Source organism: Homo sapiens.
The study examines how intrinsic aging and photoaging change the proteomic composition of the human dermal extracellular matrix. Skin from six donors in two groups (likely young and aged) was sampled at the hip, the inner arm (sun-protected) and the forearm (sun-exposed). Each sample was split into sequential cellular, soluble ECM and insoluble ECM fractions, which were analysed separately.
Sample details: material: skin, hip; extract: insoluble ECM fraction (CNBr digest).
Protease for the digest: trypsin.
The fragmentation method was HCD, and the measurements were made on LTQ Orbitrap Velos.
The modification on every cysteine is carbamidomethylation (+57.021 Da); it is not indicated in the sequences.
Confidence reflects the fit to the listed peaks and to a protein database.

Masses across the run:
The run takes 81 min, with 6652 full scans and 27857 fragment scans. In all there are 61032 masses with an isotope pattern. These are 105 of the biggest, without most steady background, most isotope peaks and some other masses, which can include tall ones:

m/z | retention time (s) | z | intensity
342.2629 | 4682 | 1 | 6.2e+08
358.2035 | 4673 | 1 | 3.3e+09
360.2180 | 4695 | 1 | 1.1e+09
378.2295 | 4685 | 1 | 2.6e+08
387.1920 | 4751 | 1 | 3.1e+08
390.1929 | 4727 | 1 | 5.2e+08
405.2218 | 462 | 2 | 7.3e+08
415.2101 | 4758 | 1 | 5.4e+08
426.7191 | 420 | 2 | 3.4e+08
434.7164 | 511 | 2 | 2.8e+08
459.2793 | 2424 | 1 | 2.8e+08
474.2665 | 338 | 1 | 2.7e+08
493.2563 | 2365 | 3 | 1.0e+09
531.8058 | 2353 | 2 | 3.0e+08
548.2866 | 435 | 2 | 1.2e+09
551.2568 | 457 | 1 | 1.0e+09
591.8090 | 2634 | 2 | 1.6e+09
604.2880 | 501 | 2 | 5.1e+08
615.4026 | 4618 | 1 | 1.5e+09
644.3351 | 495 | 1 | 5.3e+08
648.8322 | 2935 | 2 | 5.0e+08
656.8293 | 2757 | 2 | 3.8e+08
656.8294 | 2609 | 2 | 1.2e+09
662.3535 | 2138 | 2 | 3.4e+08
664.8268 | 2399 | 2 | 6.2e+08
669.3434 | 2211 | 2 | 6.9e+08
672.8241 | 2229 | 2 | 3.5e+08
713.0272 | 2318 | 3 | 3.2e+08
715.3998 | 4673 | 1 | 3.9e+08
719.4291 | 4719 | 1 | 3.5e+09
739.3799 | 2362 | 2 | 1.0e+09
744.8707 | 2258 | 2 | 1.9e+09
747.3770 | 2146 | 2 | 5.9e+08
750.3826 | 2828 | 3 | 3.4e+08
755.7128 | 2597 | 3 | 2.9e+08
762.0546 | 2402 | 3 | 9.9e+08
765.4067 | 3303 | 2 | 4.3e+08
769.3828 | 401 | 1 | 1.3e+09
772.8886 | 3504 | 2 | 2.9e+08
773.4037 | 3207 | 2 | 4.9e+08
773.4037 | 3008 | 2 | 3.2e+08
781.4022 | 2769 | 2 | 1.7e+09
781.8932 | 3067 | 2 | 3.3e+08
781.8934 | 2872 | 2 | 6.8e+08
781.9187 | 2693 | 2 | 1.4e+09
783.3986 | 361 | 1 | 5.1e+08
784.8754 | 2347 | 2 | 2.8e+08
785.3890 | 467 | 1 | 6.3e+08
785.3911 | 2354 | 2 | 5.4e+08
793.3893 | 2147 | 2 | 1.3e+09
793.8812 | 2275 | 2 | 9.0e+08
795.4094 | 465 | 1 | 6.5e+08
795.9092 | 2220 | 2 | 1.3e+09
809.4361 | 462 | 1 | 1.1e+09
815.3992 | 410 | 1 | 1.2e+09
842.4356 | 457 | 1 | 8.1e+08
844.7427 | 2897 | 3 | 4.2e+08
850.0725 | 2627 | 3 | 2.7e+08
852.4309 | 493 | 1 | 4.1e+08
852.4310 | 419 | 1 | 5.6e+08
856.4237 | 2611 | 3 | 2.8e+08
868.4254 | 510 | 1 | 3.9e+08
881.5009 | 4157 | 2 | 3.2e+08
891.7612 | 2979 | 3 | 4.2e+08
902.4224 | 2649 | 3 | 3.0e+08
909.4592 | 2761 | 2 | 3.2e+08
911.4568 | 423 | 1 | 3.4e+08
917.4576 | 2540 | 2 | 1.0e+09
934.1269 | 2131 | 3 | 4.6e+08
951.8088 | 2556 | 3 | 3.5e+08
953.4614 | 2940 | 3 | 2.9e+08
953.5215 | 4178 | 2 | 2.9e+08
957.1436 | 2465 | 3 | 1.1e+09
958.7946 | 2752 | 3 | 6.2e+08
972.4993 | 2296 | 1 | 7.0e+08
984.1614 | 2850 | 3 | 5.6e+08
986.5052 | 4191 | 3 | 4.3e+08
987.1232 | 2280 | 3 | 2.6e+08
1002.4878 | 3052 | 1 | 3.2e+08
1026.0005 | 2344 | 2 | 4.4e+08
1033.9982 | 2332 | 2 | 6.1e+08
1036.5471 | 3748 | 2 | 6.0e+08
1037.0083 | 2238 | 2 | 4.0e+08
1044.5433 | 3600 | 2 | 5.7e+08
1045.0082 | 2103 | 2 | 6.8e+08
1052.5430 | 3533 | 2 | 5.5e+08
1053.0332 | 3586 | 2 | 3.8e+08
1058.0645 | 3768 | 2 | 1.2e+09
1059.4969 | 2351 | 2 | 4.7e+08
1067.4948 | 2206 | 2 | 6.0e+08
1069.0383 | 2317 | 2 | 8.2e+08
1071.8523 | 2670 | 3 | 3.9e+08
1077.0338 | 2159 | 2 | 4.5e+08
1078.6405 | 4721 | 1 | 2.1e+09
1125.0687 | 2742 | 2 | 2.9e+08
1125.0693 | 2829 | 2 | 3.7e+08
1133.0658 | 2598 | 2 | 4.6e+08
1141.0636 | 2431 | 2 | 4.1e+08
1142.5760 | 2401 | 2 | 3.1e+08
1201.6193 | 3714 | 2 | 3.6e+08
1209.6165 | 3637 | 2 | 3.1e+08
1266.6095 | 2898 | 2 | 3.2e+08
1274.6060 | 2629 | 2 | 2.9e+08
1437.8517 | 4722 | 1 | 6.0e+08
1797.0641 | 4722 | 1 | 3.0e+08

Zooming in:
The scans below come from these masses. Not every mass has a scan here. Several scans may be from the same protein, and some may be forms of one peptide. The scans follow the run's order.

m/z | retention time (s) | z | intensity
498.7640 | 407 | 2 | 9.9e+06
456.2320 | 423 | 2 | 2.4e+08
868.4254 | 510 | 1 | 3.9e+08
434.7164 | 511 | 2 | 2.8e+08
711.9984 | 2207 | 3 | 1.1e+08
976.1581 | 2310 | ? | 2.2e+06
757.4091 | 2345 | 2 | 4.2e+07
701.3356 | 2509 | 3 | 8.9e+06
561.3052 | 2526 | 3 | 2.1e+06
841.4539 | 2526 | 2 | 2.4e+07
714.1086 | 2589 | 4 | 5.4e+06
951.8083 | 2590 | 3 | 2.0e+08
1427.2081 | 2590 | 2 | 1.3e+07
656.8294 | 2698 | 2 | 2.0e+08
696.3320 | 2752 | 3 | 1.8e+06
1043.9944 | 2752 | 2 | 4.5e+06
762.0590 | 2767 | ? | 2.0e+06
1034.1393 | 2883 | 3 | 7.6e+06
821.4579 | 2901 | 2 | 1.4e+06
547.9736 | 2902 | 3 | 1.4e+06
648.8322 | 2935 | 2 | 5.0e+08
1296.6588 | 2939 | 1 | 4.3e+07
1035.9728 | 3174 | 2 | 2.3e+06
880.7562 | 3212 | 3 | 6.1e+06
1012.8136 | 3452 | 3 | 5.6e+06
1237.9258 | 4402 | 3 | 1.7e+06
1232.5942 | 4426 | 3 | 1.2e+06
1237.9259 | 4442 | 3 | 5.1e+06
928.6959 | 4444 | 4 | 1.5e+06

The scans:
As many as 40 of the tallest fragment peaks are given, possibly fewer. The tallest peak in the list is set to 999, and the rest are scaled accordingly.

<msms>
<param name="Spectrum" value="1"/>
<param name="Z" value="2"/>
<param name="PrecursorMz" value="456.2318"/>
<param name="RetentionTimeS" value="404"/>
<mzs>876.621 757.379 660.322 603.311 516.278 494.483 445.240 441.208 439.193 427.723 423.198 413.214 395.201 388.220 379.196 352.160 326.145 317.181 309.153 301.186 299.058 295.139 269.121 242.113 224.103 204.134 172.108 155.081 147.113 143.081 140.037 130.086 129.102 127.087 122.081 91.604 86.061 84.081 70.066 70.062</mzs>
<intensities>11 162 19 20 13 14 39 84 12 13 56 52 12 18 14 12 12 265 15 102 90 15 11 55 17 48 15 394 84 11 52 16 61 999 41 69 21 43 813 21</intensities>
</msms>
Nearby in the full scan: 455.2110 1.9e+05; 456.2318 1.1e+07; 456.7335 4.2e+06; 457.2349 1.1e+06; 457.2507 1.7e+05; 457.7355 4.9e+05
Peaks accounted for: 147.113 [y1 +K], 204.134 [y2 +G], 317.181 [y3 +P[Oxidation]], 388.220 [y4 +A], 445.240 [y5 +G], 516.278 [y6 +A], 603.311 [y7 +S], 660.322 [y8 +G], 757.379 [y9 +P], 379.196 [y9++], 427.723 [y10++ +P], 155.081 [b2 +GP], 309.153 [b4 +PG], 129.102 [y1-H2O], 130.086 [y1-NH3], 127.087 [a2], 224.103 [internal PGS-H2O], 242.113 [internal PGS], 441.208 [internal PGSAGA], 70.066 [immonium P], 84.081 [immonium K-NH3]
Proposed sequence: GPPGSAGAP[Oxidation]GK 75% / anything else 25%
Source protein: Collagen alpha-1(I) chain (COL1A1, P02452), if the peptide is right

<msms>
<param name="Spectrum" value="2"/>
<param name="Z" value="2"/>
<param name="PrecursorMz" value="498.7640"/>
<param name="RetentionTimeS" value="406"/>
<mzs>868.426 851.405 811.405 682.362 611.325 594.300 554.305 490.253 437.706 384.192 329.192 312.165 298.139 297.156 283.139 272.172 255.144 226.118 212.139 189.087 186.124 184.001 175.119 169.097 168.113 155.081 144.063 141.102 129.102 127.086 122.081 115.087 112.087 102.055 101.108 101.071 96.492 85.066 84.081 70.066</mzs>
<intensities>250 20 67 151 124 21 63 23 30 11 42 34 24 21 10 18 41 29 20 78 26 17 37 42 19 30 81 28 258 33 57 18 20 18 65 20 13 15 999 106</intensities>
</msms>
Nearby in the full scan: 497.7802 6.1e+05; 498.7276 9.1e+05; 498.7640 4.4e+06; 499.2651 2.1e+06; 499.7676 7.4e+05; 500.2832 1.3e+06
Peaks accounted for: 175.119 [y1 +R], 272.172 [y2 +P], 329.192 [y3 +G], 554.305 [y5 +PQ], 611.325 [y6 +G], 682.362 [y7 +A], 811.405 [y8 +E], 868.426 [y9 +G], 186.124 [b2 +KG], 255.144 [y2-NH3], 312.165 [y3-NH3], 594.300 [y6-NH3], 851.405 [y9-NH3], 168.113 [b2-H2O], 169.097 [b2-NH3], 297.156 [b3-H2O], 298.139 [b3-NH3], 101.108 [a1], 490.253 [prec-NH3++], 127.086 [internal GP-CO], 155.081 [internal GP], 226.118 [internal PQ], 283.139 [internal GPQ], 70.066 [immonium P], 84.081 [immonium K-NH3], 101.071 [immonium Q], 102.055 [immonium E], 112.087 [immonium R-NH3]
Proposed sequence: KGEAGPQGPR 99%
Source protein: Collagen alpha-1(I) chain (COL1A1, P02452)

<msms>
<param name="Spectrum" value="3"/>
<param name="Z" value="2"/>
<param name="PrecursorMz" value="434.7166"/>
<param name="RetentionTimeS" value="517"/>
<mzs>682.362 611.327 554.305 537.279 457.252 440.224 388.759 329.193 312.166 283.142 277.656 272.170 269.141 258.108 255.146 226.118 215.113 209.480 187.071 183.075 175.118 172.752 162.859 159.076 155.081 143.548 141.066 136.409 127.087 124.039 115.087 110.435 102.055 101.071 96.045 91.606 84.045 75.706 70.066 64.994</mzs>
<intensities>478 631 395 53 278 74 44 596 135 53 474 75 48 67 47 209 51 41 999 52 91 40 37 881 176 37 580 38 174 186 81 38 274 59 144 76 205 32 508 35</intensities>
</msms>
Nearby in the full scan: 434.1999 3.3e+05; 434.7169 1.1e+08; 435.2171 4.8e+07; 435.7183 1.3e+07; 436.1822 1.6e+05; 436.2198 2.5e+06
Compared with scan 2, the neutral mass is about 128.09 Da lighter. Recurring here: that scan's y1, y2, y3, y5, y6 and y7.
Peaks accounted for: 175.118 [y1 +R], 272.170 [y2 +P], 329.193 [y3 +G], 457.252 [y4 +Q], 554.305 [y5 +P], 277.656 [y5++], 611.327 [y6 +G], 682.362 [y7 +A], 187.071 [b2 +GE], 258.108 [b3 +A], 255.146 [y2-NH3], 312.166 [y3-NH3], 440.224 [y4-NH3], 537.279 [y5-NH3], 269.141 [y5-NH3++], 159.076 [a2], 127.087 [internal GP-CO], 155.081 [internal GP], 226.118 [internal PQ], 283.142 [internal GPQ], 70.066 [immonium P], 84.045 [immonium E-H2O], 101.071 [immonium Q], 102.055 [immonium E]
Proposed sequence: GEAGPQGPR 99%
Source protein: Collagen alpha-1(I) chain (COL1A1, P02452)

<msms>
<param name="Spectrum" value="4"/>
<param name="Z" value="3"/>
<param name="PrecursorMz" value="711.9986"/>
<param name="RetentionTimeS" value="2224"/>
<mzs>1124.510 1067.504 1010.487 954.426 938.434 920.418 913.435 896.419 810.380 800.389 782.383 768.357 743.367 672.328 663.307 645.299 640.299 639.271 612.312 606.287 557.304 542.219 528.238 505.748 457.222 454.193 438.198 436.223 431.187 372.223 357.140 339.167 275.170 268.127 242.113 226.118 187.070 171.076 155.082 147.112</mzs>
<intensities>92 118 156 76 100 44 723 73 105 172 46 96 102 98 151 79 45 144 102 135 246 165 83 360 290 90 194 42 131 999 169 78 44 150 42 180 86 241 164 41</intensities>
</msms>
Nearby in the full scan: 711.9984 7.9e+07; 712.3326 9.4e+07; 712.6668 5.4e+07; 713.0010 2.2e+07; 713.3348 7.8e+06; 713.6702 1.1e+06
Peaks accounted for: 147.112 [y1 +K], 275.170 [y3 +GA], 372.223 [y4 +P], 557.304 [y6 +GQ], 672.328 [y7 +D], 743.367 [y8 +A], 800.389 [y9 +G], 913.435 [y10 +P[Oxidation]], 457.222 [y10++], 1010.487 [y11 +P], 505.748 [y11++], 1067.504 [y12 +G], 187.070 [b2 +GE], 357.140 [b4 +P[Oxidation]G], 454.193 [b5 +P], 782.383 [y9-H2O], 663.307 [y15-NH3++], 155.082 [internal GP], 171.076 [internal P[Oxidation]G], 226.118 [internal QP], 242.113 [internal P[Oxidation]GA], 268.127 [internal P[Oxidation]GP], 339.167 [internal P[Oxidation]GPA], 438.198 [internal P[Oxidation]GPP[Oxidation]G], 542.219 [internal P[Oxidation]GADGQ]
Proposed sequence: GEP[Oxidation]GPP[Oxidation]GPAGFAGPP[Oxidation]GADGQPGAK 70% / anything else 30%
Source protein: Collagen alpha-1(I) chain (COL1A1, P02452), if the peptide is right

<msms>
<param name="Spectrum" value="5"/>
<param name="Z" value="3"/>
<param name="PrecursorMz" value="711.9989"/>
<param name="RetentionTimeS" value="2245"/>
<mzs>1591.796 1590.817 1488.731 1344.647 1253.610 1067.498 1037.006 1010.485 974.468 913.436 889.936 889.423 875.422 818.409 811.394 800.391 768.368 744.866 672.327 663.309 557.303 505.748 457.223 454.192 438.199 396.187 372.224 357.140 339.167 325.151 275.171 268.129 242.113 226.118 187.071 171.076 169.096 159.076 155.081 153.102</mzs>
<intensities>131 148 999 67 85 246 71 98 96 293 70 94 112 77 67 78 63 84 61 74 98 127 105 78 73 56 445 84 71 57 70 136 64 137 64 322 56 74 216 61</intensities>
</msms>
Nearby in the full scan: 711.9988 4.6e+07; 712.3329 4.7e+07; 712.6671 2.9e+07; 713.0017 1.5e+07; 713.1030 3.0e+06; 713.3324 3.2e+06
Peaks accounted for: 275.171 [y3 +GAK], 372.224 [y4 +P], 557.303 [y6 +GQ], 672.327 [y7 +D], 800.391 [y9 +GA], 913.436 [y10 +P[Oxidation]], 457.223 [y10++], 1010.485 [y11 +P], 505.748 [y11++], 889.423 [y20++], 974.468 [y22++ +P[Oxidation]G], 187.071 [b2 +GE], 357.140 [b4 +P[Oxidation]G], 454.192 [b5 +P], 663.309 [y15-NH3++], 159.076 [a2], 1067.498 [prec++], 155.081 [internal GP], 169.096 [internal PA], 171.076 [internal P[Oxidation]G], 226.118 [internal QP], 242.113 [internal P[Oxidation]GA], 268.129 [internal P[Oxidation]GP], 325.151 [internal GPP[Oxidation]G], 339.167 [internal P[Oxidation]GPA], 396.187 [internal P[Oxidation]GPAG], 438.199 [internal P[Oxidation]GPP[Oxidation]G]
Proposed sequence: GEP[Oxidation]GPP[Oxidation]GPAGFAGPP[Oxidation]GADGQPGAK 35% / anything else 65%
Source protein: Collagen alpha-1(I) chain (COL1A1, P02452), if the peptide is right

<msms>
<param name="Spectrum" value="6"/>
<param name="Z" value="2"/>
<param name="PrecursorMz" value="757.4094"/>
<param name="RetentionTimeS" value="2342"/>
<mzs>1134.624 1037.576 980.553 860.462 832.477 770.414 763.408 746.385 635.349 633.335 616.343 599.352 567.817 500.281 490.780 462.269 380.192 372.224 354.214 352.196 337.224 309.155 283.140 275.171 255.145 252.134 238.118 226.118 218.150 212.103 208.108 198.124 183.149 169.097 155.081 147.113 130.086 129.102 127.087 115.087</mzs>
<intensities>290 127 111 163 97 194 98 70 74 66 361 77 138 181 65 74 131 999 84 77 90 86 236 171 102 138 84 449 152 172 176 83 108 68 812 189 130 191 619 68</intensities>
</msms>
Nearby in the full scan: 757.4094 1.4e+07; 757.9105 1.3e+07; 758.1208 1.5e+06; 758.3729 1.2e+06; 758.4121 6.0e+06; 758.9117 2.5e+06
Peaks accounted for: 147.113 [y1 +K], 218.150 [y2 +A], 275.171 [y3 +G], 372.224 [y4 +P], 500.281 [y6 +GA], 599.352 [y7 +V], 770.414 [y9 +GN], 980.553 [y11 +PI], 490.780 [y11++], 1037.576 [y12 +G], 1134.624 [y13 +P], 567.817 [y13++], 616.343 [y14++ +P], 155.081 [b2 +GP], 226.118 [b3 +A], 283.140 [b4 +G], 380.192 [b5 +P], 129.102 [y1-H2O], 130.086 [y1-NH3], 354.214 [y4-H2O], 208.108 [b3-H2O], 127.087 [a2], 198.124 [a3], 255.145 [a4], 352.196 [a5], 169.097 [internal PA], 252.134 [internal GPP], 309.155 [internal GPPG], 462.269 [internal PPGPI]
Proposed sequence: GPAGPPGPIGNVGAPGAK 99%
Source protein: Collagen alpha-1(I) chain (COL1A1, P02452)

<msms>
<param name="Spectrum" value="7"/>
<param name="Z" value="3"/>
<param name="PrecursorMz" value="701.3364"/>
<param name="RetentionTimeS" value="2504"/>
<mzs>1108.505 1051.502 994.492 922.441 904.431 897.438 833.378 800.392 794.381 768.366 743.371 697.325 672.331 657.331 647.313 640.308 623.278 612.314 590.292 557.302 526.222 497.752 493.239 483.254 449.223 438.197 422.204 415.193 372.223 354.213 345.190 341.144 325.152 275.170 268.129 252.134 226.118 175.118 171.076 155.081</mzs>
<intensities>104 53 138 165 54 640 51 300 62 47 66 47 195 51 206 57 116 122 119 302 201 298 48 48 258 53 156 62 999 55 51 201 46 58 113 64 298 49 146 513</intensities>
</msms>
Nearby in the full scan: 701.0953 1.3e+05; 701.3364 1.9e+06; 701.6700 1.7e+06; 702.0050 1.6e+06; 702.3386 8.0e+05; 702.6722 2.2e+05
Peaks accounted for: 275.170 [y3 +GAK], 372.223 [y4 +P], 557.302 [y6 +GQ], 672.331 [y7 +D], 743.371 [y8 +A], 800.392 [y9 +G], 897.438 [y10 +P], 449.223 [y10++], 994.492 [y11 +P], 497.752 [y11++], 341.144 [b4], 438.197 [b5 +P], 833.378 [b10], 1108.505 [b13 +FAG], 354.213 [y4-H2O], 483.254 [y5-NH3], 1051.502 [prec++], 155.081 [internal PG], 171.076 [internal P[Oxidation]G], 226.118 [internal QP], 252.134 [internal PGP], 268.129 [internal GPP[Oxidation]], 325.152 [internal GPP[Oxidation]G], 422.204 [internal PGPP[Oxidation]G], 493.239 [internal PP[Oxidation]GPAG], 526.222 [internal PGADGQ]
Proposed sequence: GEPGPP[Oxidation]GPAGFAGPPGADGQPGAK 65% / GEPGPPGP[Oxidation]AGFAGPPGADGQPGAK 5% / anything else 30%
Source protein: Collagen alpha-1(I) chain (COL1A1, P02452), if the peptide is right

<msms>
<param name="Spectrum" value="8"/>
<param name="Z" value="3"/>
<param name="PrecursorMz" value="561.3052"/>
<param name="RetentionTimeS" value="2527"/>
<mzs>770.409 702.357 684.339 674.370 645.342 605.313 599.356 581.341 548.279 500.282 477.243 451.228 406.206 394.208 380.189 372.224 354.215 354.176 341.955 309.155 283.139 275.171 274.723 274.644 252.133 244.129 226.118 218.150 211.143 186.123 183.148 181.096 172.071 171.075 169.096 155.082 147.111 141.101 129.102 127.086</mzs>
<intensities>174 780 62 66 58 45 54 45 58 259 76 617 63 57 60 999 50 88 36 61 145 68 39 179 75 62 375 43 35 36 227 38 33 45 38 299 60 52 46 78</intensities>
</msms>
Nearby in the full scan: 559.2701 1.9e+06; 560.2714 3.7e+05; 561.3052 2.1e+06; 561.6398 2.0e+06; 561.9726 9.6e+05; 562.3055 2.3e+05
Compared with scan 6, the neutral mass is about 168.09 Da heavier. Shared peaks include scan 6's y1, y2, y3, y4, y6, y7 and y9. Shifted by that mass: that scan's b3 to 394.208 (b5 here), b4 to 451.228 (b6 here), b5 to 548.279 (b7 here).
Peaks accounted for: 147.111 [y1 +K], 218.150 [y2 +A], 275.171 [y3 +G], 372.224 [y4 +P], 500.282 [y6 +GA], 599.356 [y7 +V], 770.409 [y9 +GN], 169.096 [b2 +PA], 226.118 [b3 +G], 394.208 [b5 +PA], 451.228 [b6 +G], 548.279 [b7 +P], 645.342 [b8 +P], 702.357 [b9 +G], 129.102 [y1-H2O], 354.215 [y4-H2O], 684.339 [b9-H2O], 141.101 [a2], 127.086 [internal GP-CO], 155.082 [internal GP], 172.071 [internal GN], 183.148 [internal PI-CO], 211.143 [internal PI], 252.133 [internal GPP], 283.139 [internal GPAG], 309.155 [internal GPPG], 477.243 [internal PAGPPG]
Proposed sequence: PAGPAGPPGPIGNVGAPGAK 99%
Source protein: Collagen alpha-1(I) chain (COL1A1, P02452)

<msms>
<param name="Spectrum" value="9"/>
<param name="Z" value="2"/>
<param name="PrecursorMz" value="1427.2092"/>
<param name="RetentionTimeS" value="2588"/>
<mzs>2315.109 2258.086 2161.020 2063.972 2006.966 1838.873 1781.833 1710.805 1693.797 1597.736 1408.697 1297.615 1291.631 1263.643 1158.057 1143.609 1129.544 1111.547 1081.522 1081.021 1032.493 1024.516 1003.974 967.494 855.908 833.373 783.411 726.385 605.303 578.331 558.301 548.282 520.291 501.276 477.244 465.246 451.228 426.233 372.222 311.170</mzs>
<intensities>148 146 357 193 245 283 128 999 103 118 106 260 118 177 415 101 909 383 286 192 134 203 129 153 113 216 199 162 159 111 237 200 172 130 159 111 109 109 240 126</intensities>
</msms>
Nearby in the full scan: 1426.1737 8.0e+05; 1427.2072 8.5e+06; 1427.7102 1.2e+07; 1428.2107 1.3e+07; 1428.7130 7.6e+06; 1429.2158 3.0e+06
Peaks accounted for: 501.276 [y5], 558.301 [y6 +G], 726.385 [y8 +PA], 783.411 [y9 +G], 967.494 [y11 +PS], 1024.516 [y12 +G], 1111.547 [y13 +S], 1297.615 [y15 +GE], 1597.736 [y18 +GDK], 1710.805 [y19 +P[Oxidation]], 855.908 [y19++], 1781.833 [y20 +A], 1838.873 [y21 +G], 2006.966 [y23 +PA], 1003.974 [y23++], 2063.972 [y24 +G], 1032.493 [y24++], 2161.020 [y25 +P], 1081.021 [y25++], 2258.086 [y26 +P], 1129.544 [y26++], 2315.109 [y27 +G], 1158.057 [y27++], 1291.631 [y30++ +GPI], 426.233 [b5], 1143.609 [b14], 1408.697 [y16-NH3], 1693.797 [y19-NH3], 311.170 [b4-H2O], 578.331 [b7-H2O], 451.228 [internal PGPAGA], 477.244 [internal PPGPAG], 1081.522 [y25++ 13C]
Proposed sequence: GLTGPIGPPGPAGAP[Oxidation]GDKGESGPSGPAGPTGAR 85% / anything else 15%
Source protein: Collagen alpha-1(I) chain (COL1A1, P02452)

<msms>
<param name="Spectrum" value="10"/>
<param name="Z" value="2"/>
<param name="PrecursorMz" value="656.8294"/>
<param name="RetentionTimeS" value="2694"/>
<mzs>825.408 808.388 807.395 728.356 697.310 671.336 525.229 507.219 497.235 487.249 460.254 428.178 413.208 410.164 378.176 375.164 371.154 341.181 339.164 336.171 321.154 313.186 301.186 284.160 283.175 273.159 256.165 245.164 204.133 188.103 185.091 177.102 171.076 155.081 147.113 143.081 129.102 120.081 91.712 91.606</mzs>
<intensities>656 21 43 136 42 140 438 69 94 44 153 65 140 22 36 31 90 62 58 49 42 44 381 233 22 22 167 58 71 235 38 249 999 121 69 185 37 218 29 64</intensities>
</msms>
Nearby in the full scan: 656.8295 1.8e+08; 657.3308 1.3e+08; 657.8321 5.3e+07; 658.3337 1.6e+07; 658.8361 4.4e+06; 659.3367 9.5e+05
Peaks accounted for: 147.113 [y1 +K], 204.133 [y2 +G], 301.186 [y3 +P], 487.249 [y5 +GE], 671.336 [y7 +PS], 336.171 [y7++], 728.356 [y8 +G], 825.408 [y9 +P], 413.208 [y9++], 375.164 [b4], 129.102 [y1-H2O], 283.175 [y3-H2O], 284.160 [y3-NH3], 807.395 [y9-H2O], 808.388 [b9-H2O], 177.102 [a2], 143.081 [internal P[Oxidation]G-CO], 155.081 [internal PG], 171.076 [internal P[Oxidation]G], 185.091 [internal PS], 339.164 [internal PGPS], 371.154 [internal PSGE], 525.229 [internal PGPSGE], 120.081 [immonium F]
Proposed sequence: GFP[Oxidation]GLPGPSGEPGK 70% / anything else 30%
Source protein: Collagen alpha-1(I) chain (COL1A1, P02452) (or a close relative), if the peptide is right

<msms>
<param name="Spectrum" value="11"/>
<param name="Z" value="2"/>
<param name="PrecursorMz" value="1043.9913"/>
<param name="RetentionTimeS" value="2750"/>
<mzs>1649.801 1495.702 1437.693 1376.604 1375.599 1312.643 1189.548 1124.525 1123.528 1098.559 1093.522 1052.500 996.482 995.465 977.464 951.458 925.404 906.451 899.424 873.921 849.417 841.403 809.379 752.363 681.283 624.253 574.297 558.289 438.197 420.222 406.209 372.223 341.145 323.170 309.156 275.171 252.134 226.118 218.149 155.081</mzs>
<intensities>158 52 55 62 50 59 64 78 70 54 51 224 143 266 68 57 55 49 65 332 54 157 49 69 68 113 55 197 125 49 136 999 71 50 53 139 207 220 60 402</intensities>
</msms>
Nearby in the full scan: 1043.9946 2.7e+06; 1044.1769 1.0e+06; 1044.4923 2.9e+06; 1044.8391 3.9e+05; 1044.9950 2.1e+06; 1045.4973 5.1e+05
Peaks accounted for: 218.149 [y2 +AK], 275.171 [y3 +G], 372.223 [y4 +P], 558.289 [y6 +GQ[Deamidated]], 995.465 [y11], 1052.500 [y12 +G], 1123.528 [y13 +A], 1495.702 [y17], 1649.801 [y19 +PG], 873.921 [y20++ +P], 341.145 [b4], 438.197 [b5 +P], 1189.548 [b14], 977.464 [y11-H2O], 155.081 [internal PG], 226.118 [internal GPA], 252.134 [internal PGP], 309.156 [internal GPPG], 323.170 [internal PGPA], 406.209 [internal PGPPG], 420.222 [internal PPGPA], 1124.525 [y13 13C]
Proposed sequence: GEPGPPGPAGFAGPPGADGQ[Deamidated]PGAK 85% / anything else 15%
Source protein: Collagen alpha-1(I) chain (COL1A1, P02452)

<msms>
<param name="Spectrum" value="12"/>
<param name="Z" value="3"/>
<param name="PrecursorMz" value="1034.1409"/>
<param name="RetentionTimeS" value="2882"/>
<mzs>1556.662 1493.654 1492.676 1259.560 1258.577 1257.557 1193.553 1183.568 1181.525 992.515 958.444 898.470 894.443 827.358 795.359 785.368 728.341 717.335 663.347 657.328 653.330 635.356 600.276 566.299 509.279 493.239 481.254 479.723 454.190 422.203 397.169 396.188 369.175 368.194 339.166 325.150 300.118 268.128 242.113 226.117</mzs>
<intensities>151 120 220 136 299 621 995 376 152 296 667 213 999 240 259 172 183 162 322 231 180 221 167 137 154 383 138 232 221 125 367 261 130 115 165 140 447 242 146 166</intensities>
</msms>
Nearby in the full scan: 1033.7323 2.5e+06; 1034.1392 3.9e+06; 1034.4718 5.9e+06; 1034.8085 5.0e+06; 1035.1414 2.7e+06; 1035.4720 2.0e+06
Peaks accounted for: 717.335 [y7], 958.444 [y10 +P[Oxidation]GA], 479.723 [y10++], 1257.557 [y13 +P[Oxidation]GE], 1556.662 [y16 +P[Oxidation]GE], 827.358 [y17++ +P], 663.347 [b8], 509.279 [y5-CH4SO], 894.443 [y10-CH4SO], 1193.553 [y13-CH4SO], 795.359 [y17-CH4SO++], 242.113 [internal P[Oxidation]GA], 268.128 [internal GPP[Oxidation]], 300.118 [internal P[Oxidation]GE], 325.150 [internal GPP[Oxidation]G], 339.166 [internal PP[Oxidation]GA], 396.188 [internal P[Oxidation]GPQ], 397.169 [internal PP[Oxidation]GE], 422.203 [internal PGPP[Oxidation]G], 493.239 [internal PGPP[Oxidation]GA], 600.276 [internal P[Oxidation]GPQGF]
Proposed sequence: GLPGPP[Oxidation]GAP[Oxidation]GPQGFQGPP[Oxidation]GEP[Oxidation]GEP[Oxidation]GASGPM[Oxidation]GPR 35% / anything else 65%
Source protein: Collagen alpha-1(I) chain (COL1A1, P02452), if the peptide is right

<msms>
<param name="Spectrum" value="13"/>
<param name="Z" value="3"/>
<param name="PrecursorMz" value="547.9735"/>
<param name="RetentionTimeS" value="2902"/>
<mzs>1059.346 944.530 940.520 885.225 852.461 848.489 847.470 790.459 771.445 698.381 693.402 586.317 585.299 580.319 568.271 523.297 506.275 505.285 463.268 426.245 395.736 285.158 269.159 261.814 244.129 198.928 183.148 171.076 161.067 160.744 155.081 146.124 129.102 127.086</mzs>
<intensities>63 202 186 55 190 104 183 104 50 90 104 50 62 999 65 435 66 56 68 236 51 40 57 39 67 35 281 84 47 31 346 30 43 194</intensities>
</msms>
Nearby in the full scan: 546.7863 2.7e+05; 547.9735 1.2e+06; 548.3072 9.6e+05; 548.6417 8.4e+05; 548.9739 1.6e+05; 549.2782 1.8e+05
Peaks accounted for: 426.245 [y4], 523.297 [y5 +P], 580.319 [y6 +G], 693.402 [y7 +I], 790.459 [y8 +P], 395.736 [y8++], 847.470 [y9 +G], 944.530 [y10 +P], 244.129 [b2 +KD], 585.299 [b6], 698.381 [b7 +L], 852.461 [b9 +PG], 506.275 [y5-NH3], 568.271 [b6-NH3], 127.086 [internal PG-CO], 155.081 [internal PG]
Proposed sequence: KDGLNGLPGPIGPPGPR 99%
Source protein: Collagen alpha-1(I) chain (COL1A1, P02452)

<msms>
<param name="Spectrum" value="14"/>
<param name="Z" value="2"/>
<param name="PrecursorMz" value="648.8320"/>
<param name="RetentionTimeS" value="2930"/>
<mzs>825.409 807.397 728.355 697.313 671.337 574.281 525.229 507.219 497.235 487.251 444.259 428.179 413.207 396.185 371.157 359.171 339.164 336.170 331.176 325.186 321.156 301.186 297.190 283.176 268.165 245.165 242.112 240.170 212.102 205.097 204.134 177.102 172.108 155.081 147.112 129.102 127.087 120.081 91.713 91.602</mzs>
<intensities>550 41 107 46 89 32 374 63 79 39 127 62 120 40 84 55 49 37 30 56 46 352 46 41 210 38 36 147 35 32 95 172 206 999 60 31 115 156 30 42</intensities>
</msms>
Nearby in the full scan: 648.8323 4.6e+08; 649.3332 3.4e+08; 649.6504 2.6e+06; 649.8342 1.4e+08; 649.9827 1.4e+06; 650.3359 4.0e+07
Peaks accounted for: 147.112 [y1 +K], 204.134 [y2 +G], 301.186 [y3 +P], 487.251 [y5 +GE], 574.281 [y6 +S], 671.337 [y7 +P], 336.170 [y7++], 728.355 [y8 +G], 825.409 [y9 +P], 413.207 [y9++], 205.097 [b2 +GF], 359.171 [b4 +PG], 129.102 [y1-H2O], 283.176 [y3-H2O], 807.397 [y9-H2O], 177.102 [a2], 331.176 [a4], 242.112 [internal GPS], 268.165 [internal PGL], 325.186 [internal GLPG], 339.164 [internal PGPS], 371.157 [internal PSGE], 396.185 [internal PGPSG], 525.229 [internal PGPSGE], 120.081 [immonium F]
Proposed sequence: GFPGLPGPSGEPGK 99%
Source protein: Collagen alpha-1(I) chain (COL1A1, P02452) (or a close relative)

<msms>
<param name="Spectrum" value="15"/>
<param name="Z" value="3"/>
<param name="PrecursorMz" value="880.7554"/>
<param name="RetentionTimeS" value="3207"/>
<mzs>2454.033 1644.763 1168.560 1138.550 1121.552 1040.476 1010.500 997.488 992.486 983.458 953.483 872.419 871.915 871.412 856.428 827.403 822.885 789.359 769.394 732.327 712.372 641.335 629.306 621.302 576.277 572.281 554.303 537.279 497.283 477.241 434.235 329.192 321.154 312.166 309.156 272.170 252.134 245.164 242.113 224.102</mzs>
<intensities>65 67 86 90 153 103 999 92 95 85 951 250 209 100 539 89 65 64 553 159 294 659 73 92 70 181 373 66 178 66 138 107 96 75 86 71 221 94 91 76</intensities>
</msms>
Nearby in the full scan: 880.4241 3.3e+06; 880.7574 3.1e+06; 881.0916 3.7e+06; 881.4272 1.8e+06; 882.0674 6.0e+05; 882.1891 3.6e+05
Peaks accounted for: none
Proposed sequence: no confident match

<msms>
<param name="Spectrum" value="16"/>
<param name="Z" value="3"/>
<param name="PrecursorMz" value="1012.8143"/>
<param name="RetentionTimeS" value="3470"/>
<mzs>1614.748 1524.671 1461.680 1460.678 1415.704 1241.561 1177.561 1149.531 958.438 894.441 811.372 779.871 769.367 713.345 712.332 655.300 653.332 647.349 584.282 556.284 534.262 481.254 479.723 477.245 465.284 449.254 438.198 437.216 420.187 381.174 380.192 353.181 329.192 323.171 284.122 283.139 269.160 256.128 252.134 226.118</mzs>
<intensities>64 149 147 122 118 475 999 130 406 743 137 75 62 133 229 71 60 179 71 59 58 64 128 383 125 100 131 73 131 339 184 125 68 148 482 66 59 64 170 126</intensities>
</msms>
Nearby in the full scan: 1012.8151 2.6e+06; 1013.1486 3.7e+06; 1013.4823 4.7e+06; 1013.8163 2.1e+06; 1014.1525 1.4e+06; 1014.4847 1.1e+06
Peaks accounted for: 329.192 [y3 +GPR], 958.438 [y10], 479.723 [y10++], 1241.561 [y13 +PGE], 1524.671 [y16 +PGE], 811.372 [y17++ +P], 647.349 [b8], 1415.704 [b16], 653.332 [y7-CH4SO], 894.441 [y10-CH4SO], 1177.561 [y13-CH4SO], 1460.678 [y16-CH4SO], 1614.748 [y18-CH4SO], 226.118 [internal PGA], 252.134 [internal PGP], 283.139 [internal GPQ], 284.122 [internal PGE], 323.171 [internal PPGA], 380.192 [internal PGPQ], 381.174 [internal PPGE], 437.216 [internal PGPQG], 438.198 [internal PGEPG], 477.245 [internal PGPPGA], 584.282 [internal PGPQGF], 1461.680 [y16-CH4SO 13C]
Proposed sequence: GLPGPPGAPGPQGFQGPPGEPGEP[Oxidation]GASGPM[Oxidation]GPR 25% / GLPGPPGAPGPQGFQGPPGEPGEP[Oxidation]GASGP[Oxidation]MGPR 10% / anything else 65%
Source protein: Collagen alpha-1(I) chain (COL1A1, P02452), if the peptide is right

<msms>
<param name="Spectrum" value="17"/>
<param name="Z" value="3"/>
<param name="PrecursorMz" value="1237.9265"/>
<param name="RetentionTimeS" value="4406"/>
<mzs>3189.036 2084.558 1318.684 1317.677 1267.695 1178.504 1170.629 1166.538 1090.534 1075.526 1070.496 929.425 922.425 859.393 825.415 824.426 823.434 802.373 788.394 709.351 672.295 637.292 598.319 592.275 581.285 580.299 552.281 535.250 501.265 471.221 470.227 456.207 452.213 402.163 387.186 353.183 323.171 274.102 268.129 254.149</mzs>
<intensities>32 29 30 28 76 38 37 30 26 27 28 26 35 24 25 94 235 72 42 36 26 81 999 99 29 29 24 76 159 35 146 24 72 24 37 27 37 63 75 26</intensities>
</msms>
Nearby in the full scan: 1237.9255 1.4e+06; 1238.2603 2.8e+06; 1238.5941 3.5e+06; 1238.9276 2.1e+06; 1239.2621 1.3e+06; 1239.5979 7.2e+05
Peaks accounted for: 501.265 [y4], 598.319 [y5 +P], 823.434 [y7 +PQ], 1170.629 [y10 +SFL], 1317.677 [y11 +F], 274.102 [b3 +TGD], 402.163 [b5 +AG], 922.425 [b11], 387.186 [y3-NH3], 580.299 [y5-H2O], 581.285 [y5-NH3], 709.351 [y6-NH3], 637.292 [b8-H2O], 254.149 [internal GPV], 268.129 [internal GPP[Oxidation]], 323.171 [internal PQP], 353.183 [internal PPSA], 452.213 [internal PPQE], 535.250 [internal P[Oxidation]GP[Oxidation]PGP], 1318.684 [y11 13C]
Proposed sequence: TGDAGPVGPP[Oxidation]GP[Oxidation]P[Oxidation]GP[Oxidation]PGPPGPPSAGFDFSFLPQPPQEK 5% / TGDAGPVGP[Oxidation]PGP[Oxidation]P[Oxidation]GPP[Oxidation]GPPGPPSAGFDFSFLPQPPQEK 5% / TGDAGPVGP[Oxidation]PGP[Oxidation]P[Oxidation]GPPGPP[Oxidation]GPPSAGFDFSFLPQPPQEK 5% / TGDAGPVGP[Oxidation]PGPP[Oxidation]GP[Oxidation]P[Oxidation]GPPGPPSAGFDFSFLPQPPQEK 5% / anything else 80%
Source protein: Collagen alpha-1(I) chain (COL1A1, P02452), if the peptide is right

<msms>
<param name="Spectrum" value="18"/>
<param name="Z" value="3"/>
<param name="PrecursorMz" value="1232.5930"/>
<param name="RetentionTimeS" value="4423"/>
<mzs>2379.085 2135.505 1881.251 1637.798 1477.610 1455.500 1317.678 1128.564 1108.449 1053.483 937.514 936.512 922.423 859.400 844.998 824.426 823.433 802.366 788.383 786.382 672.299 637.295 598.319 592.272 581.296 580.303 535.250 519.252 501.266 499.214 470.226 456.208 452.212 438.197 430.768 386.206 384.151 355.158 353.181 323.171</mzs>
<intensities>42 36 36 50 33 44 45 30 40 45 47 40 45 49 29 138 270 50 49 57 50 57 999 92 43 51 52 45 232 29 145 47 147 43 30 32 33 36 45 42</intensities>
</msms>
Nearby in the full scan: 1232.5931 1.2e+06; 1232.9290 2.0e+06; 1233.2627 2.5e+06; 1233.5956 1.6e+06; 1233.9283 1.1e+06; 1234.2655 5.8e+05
Peaks accounted for: 501.266 [y4], 598.319 [y5 +P], 823.433 [y7 +PQ], 936.512 [y8 +L], 1317.678 [y11 +FSF], 499.214 [b6], 922.423 [b11], 2379.085 [b27], 386.206 [y3-H2O], 580.303 [y5-H2O], 581.296 [y5-NH3], 384.151 [b5-H2O], 637.295 [b8-H2O], 323.171 [internal PQP], 353.181 [internal PPSA], 355.158 [internal PQE], 438.197 [internal P[Oxidation]GP[Oxidation]PG], 452.212 [internal PPQE], 519.252 [internal P[Oxidation]PGPPG], 535.250 [internal PP[Oxidation]GP[Oxidation]PG], 937.514 [y8 13C]
Proposed sequence: TGDAGPVGPP[Oxidation]GP[Oxidation]PGPPGP[Oxidation]PGPPSAGFDFSFLPQPPQEK 5% / TGDAGPVGP[Oxidation]PGPP[Oxidation]GPPGP[Oxidation]PGPPSAGFDFSFLPQPPQEK 5% / TGDAGPVGP[Oxidation]PGPPGPP[Oxidation]GP[Oxidation]PGPPSAGFDFSFLPQPPQEK 5% / TGDAGPVGP[Oxidation]PGP[Oxidation]PGPPGPP[Oxidation]GPPSAGFDFSFLPQPPQEK 5% / anything else 80%
Source protein: Collagen alpha-1(I) chain (COL1A1, P02452), if the peptide is right

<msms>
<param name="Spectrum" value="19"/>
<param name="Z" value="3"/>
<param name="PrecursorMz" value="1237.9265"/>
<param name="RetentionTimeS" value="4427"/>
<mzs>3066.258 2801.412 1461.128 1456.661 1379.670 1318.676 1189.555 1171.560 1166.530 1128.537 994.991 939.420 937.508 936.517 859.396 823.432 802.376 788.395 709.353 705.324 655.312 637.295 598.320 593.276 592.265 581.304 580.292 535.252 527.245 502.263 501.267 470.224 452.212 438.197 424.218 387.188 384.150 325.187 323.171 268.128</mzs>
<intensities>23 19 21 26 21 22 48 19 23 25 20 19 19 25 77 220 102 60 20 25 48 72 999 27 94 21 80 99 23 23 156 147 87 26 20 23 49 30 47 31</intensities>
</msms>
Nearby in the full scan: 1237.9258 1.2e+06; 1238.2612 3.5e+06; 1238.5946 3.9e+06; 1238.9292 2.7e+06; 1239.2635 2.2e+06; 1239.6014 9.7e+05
Peaks accounted for: 501.267 [y4], 598.320 [y5 +P], 823.432 [y7 +PQ], 936.517 [y8 +L], 994.991 [y18++], 655.312 [b8], 1189.555 [b14], 1456.661 [b17 +P[Oxidation]PG], 387.188 [y3-NH3], 709.353 [y6-NH3], 384.150 [b5-H2O], 637.295 [b8-H2O], 268.128 [internal GPP[Oxidation]], 323.171 [internal PQP], 325.187 [internal AGPV], 438.197 [internal P[Oxidation]GPP[Oxidation]G], 452.212 [internal PPQE], 535.252 [internal PP[Oxidation]GPP[Oxidation]G]
Proposed sequence: TGDAGPVGPP[Oxidation]GPP[Oxidation]GP[Oxidation]PGP[Oxidation]PGPPSAGFDFSFLPQPPQEK 10% / TGDAGPVGP[Oxidation]P[Oxidation]GPPGPP[Oxidation]GP[Oxidation]PGPPSAGFDFSFLPQPPQEK 10% / TGDAGPVGP[Oxidation]P[Oxidation]GPPGP[Oxidation]PGPP[Oxidation]GPPSAGFDFSFLPQPPQEK 10% / anything else 70%
Source protein: Collagen alpha-1(I) chain (COL1A1, P02452), if the peptide is right

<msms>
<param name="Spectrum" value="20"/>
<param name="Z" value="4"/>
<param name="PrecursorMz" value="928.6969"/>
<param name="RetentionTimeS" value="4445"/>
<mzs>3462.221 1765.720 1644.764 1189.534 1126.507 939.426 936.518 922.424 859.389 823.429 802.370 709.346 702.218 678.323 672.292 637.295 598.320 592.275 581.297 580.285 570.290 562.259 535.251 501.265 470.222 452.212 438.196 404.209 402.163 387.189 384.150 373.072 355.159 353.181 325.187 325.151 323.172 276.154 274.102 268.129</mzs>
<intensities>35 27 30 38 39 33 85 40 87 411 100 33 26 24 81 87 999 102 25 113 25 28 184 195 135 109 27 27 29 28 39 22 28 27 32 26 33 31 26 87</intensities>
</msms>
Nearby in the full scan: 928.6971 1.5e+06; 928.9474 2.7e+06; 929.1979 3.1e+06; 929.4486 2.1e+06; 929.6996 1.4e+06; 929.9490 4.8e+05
Peaks accounted for: 276.154 [y2 +EK], 404.209 [y3 +Q], 501.265 [y4 +P], 598.320 [y5 +P], 823.429 [y7 +PQ], 936.518 [y8 +L], 274.102 [b3 +TGD], 402.163 [b5 +AG], 922.424 [b11], 1189.534 [b14 +P[Oxidation]PG], 387.189 [y3-NH3], 581.297 [y5-NH3], 709.346 [y6-NH3], 384.150 [b5-H2O], 637.295 [b8-H2O], 268.129 [internal GPP[Oxidation]], 323.172 [internal PQP], 325.151 [internal GPP[Oxidation]G], 325.187 [internal AGPV], 353.181 [internal PPSA], 355.159 [internal PQE], 438.196 [internal P[Oxidation]GP[Oxidation]PG], 452.212 [internal PPQE], 535.251 [internal PP[Oxidation]GP[Oxidation]PG]
Proposed sequence: TGDAGPVGPP[Oxidation]GP[Oxidation]PGP[Oxidation]P[Oxidation]GPPGPPSAGFDFSFLPQPPQEK 30% / anything else 70%
Source protein: Collagen alpha-1(I) chain (COL1A1, P02452), if the peptide is right

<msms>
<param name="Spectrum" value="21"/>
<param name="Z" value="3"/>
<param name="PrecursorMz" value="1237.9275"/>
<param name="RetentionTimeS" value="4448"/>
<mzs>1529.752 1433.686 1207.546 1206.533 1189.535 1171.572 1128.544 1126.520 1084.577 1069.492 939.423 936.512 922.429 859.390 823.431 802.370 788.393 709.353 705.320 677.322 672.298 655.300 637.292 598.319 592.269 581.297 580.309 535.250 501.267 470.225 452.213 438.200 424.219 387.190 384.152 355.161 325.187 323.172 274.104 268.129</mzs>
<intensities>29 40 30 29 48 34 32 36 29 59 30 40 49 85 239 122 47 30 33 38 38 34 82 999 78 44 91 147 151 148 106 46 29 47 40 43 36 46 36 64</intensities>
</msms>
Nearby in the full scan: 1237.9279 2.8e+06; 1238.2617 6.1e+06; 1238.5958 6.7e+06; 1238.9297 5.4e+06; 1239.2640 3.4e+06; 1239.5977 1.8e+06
Peaks accounted for: 501.267 [y4], 598.319 [y5 +P], 823.431 [y7 +PQ], 936.512 [y8 +L], 1128.544 [y21++], 274.104 [b3 +TGD], 655.300 [b8], 922.429 [b11 +P[Oxidation]PG], 1189.535 [b14 +P[Oxidation]PG], 387.190 [y3-NH3], 580.309 [y5-H2O], 581.297 [y5-NH3], 709.353 [y6-NH3], 384.152 [b5-H2O], 637.292 [b8-H2O], 268.129 [internal GP[Oxidation]P], 323.172 [internal PQP], 325.187 [internal AGPV], 355.161 [internal PQE], 438.200 [internal P[Oxidation]GPP[Oxidation]G], 452.213 [internal PPQE], 535.250 [internal P[Oxidation]PGP[Oxidation]PG], 677.322 [internal PQPPQE]
Proposed sequence: TGDAGPVGP[Oxidation]PGP[Oxidation]PGPP[Oxidation]GPP[Oxidation]GPPSAGFDFSFLPQPPQEK 10% / TGDAGPVGPP[Oxidation]GP[Oxidation]PGPP[Oxidation]GPPGP[Oxidation]PSAGFDFSFLPQPPQEK 10% / TGDAGPVGP[Oxidation]PGPP[Oxidation]GPP[Oxidation]GPPGP[Oxidation]PSAGFDFSFLPQPPQEK 10% / anything else 70%
Source protein: Collagen alpha-1(I) chain (COL1A1, P02452), if the peptide is right

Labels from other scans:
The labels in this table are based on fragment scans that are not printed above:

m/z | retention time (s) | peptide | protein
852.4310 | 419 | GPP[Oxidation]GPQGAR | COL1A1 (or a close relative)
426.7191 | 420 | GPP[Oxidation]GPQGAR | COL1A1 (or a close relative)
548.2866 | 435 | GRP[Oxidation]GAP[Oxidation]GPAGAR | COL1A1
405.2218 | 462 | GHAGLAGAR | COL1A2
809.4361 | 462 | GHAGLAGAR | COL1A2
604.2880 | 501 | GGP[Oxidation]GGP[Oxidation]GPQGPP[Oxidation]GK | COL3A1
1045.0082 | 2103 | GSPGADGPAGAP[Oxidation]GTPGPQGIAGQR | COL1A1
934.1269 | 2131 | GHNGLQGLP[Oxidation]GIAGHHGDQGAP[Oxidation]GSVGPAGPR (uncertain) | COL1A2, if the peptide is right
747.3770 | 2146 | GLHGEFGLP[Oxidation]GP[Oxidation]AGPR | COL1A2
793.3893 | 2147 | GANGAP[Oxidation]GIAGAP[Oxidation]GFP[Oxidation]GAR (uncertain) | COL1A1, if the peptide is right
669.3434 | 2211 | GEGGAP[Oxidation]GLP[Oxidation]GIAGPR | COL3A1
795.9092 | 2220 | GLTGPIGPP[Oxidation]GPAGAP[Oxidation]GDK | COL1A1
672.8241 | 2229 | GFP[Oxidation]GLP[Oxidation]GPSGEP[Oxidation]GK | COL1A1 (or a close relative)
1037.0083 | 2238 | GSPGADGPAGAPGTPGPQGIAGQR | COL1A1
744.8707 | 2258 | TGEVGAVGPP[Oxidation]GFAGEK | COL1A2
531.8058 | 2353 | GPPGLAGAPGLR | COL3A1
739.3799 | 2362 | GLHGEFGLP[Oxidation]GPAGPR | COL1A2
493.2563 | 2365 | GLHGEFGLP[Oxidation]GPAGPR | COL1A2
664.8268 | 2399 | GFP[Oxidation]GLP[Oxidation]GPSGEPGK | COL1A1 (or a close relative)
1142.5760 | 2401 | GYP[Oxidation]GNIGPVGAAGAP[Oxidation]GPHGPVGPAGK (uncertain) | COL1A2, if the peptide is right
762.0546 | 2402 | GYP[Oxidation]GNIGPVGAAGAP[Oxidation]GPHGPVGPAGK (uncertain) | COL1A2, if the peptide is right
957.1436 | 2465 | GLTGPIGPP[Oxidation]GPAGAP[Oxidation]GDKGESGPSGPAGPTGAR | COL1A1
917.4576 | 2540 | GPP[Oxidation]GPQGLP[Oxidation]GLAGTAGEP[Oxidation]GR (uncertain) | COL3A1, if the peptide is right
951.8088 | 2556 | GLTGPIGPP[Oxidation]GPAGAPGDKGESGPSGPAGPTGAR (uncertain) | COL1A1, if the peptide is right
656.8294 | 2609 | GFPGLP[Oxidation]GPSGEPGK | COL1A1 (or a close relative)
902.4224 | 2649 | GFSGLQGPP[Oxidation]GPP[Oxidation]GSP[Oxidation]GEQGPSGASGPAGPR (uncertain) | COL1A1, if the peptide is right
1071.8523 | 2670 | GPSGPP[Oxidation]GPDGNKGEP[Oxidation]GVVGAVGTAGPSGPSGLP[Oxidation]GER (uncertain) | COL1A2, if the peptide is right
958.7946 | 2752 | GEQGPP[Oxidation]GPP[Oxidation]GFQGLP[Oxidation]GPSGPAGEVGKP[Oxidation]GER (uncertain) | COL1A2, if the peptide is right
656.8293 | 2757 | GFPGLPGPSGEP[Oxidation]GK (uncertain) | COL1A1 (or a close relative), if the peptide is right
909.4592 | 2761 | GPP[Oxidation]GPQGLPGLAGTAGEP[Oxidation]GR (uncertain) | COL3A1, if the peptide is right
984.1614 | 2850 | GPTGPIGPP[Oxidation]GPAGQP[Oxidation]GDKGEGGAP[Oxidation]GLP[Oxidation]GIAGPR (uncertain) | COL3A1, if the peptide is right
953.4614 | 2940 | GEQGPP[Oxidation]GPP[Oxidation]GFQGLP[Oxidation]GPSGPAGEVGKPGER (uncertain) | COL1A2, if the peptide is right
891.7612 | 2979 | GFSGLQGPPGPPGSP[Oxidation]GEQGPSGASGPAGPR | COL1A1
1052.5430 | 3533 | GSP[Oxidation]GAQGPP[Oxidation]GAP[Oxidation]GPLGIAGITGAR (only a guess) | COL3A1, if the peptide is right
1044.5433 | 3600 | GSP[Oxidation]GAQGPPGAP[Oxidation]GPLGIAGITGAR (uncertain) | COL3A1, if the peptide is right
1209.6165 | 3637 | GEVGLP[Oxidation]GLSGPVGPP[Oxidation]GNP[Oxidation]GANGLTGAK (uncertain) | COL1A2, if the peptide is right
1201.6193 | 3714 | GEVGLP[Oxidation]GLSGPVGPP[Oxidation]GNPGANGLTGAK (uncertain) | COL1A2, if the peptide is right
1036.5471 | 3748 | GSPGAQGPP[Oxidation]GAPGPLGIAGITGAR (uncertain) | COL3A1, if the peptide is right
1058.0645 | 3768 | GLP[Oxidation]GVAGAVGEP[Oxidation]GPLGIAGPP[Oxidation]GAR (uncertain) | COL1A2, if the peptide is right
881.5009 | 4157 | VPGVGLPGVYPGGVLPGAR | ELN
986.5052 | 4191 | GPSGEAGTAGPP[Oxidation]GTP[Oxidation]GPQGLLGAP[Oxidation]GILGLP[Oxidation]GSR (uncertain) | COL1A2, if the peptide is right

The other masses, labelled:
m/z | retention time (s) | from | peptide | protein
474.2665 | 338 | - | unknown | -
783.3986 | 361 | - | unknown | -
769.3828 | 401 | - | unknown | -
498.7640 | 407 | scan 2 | KGEAGPQGPR | COL1A1
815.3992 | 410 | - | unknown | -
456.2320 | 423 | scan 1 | GPPGSAGAP[Oxidation]GK (uncertain) | COL1A1, if the peptide is right
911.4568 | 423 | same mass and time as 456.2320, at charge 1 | GPPGSAGAP[Oxidation]GK (uncertain) | COL1A1, if the peptide is right
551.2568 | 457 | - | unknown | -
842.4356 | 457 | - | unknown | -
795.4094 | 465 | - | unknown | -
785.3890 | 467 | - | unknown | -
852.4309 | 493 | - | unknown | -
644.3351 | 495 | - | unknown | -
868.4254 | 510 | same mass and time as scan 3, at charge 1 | GEAGPQGPR | COL1A1
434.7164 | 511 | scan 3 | GEAGPQGPR | COL1A1
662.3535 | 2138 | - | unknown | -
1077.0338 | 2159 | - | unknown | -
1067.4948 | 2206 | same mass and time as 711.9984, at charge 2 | GEP[Oxidation]GPP[Oxidation]GPAGFAGPP[Oxidation]GADGQPGAK (uncertain) | COL1A1, if the peptide is right
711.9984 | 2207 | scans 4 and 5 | GEP[Oxidation]GPP[Oxidation]GPAGFAGPP[Oxidation]GADGQPGAK (uncertain) | COL1A1, if the peptide is right
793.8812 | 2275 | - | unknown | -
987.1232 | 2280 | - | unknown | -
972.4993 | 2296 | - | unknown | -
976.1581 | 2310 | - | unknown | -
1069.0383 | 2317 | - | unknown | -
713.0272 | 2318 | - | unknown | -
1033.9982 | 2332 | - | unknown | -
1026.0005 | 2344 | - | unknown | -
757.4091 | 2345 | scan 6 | GPAGPPGPIGNVGAPGAK | COL1A1
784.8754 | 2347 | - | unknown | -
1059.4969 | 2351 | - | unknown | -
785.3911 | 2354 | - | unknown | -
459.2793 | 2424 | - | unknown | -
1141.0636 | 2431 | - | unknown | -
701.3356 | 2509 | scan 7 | GEPGPP[Oxidation]GPAGFAGPPGADGQPGAK (uncertain) | COL1A1, if the peptide is right
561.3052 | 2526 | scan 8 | PAGPAGPPGPIGNVGAPGAK | COL1A1
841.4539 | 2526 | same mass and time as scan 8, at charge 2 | PAGPAGPPGPIGNVGAPGAK | COL1A1
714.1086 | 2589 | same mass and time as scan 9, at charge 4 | GLTGPIGPPGPAGAP[Oxidation]GDKGESGPSGPAGPTGAR | COL1A1
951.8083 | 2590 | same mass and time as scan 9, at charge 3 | GLTGPIGPPGPAGAP[Oxidation]GDKGESGPSGPAGPTGAR | COL1A1
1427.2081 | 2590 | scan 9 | GLTGPIGPPGPAGAP[Oxidation]GDKGESGPSGPAGPTGAR | COL1A1
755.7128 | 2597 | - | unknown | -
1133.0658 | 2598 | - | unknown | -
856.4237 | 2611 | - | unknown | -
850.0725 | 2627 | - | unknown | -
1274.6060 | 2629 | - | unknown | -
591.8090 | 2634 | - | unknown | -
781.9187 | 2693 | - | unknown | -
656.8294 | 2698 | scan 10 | GFP[Oxidation]GLPGPSGEPGK (uncertain) | COL1A1 (or a close relative), if the peptide is right
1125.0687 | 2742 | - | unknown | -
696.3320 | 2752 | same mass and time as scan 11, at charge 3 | GEPGPPGPAGFAGPPGADGQ[Deamidated]PGAK | COL1A1
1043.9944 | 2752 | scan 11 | GEPGPPGPAGFAGPPGADGQ[Deamidated]PGAK | COL1A1
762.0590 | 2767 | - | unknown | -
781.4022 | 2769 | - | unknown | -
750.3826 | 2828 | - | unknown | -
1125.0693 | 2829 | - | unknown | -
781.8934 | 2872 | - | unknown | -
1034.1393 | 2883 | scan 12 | GLPGPP[Oxidation]GAP[Oxidation]GPQGFQGPP[Oxidation]GEP[Oxidation]GEP[Oxidation]GASGPM[Oxidation]GPR (only a guess) | COL1A1, if the peptide is right
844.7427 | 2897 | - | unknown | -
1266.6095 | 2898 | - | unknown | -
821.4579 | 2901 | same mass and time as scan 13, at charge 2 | KDGLNGLPGPIGPPGPR | COL1A1
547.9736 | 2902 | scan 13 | KDGLNGLPGPIGPPGPR | COL1A1
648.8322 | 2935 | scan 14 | GFPGLPGPSGEPGK | COL1A1 (or a close relative)
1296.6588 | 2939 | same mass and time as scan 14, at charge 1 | GFPGLPGPSGEPGK | COL1A1 (or a close relative)
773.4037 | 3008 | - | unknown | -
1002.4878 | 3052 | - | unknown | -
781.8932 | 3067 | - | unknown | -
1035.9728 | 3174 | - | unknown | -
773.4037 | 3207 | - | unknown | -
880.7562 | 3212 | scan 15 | unknown | -
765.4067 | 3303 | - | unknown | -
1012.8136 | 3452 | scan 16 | GLPGPPGAPGPQGFQGPPGEPGEP[Oxidation]GASGPM[Oxidation]GPR (only a guess) | COL1A1, if the peptide is right
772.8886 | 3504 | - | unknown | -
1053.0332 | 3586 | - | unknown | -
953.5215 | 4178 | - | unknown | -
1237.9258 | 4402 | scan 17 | TGDAGPVGPP[Oxidation]GP[Oxidation]P[Oxidation]GP[Oxidation]PGPPGPPSAGFDFSFLPQPPQEK (only a guess) | COL1A1, if the peptide is right
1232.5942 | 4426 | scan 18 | TGDAGPVGPP[Oxidation]GP[Oxidation]PGPPGP[Oxidation]PGPPSAGFDFSFLPQPPQEK (only a guess) | COL1A1, if the peptide is right
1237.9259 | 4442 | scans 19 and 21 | TGDAGPVGPP[Oxidation]GPP[Oxidation]GP[Oxidation]PGP[Oxidation]PGPPSAGFDFSFLPQPPQEK (only a guess) | COL1A1, if the peptide is right
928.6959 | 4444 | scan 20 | TGDAGPVGPP[Oxidation]GP[Oxidation]PGP[Oxidation]P[Oxidation]GPPGPPSAGFDFSFLPQPPQEK (only a guess) | COL1A1, if the peptide is right
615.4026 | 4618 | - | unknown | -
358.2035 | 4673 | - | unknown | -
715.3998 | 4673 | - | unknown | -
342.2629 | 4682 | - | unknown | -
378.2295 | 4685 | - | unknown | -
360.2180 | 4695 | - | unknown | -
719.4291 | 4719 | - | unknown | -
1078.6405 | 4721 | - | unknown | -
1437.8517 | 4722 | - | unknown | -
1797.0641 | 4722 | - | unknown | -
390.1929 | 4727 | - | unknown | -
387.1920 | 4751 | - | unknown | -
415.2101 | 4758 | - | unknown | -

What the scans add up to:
- Scans 2, 3, 6, 8, 9, 11, 13 and 14: 8 peptides of Collagen alpha-1(I) chain (COL1A1, P02452). These scans cover residues 352-361, 764-796, 803-826, 843-862, 971-984 and 1152-1168 of its 1464 residues. 1 of the peptides could also come from a close relative. Scans 1, 4, 5, 7, 10, 12, 16, 17, 18, 19, 20 and 21 may belong here too.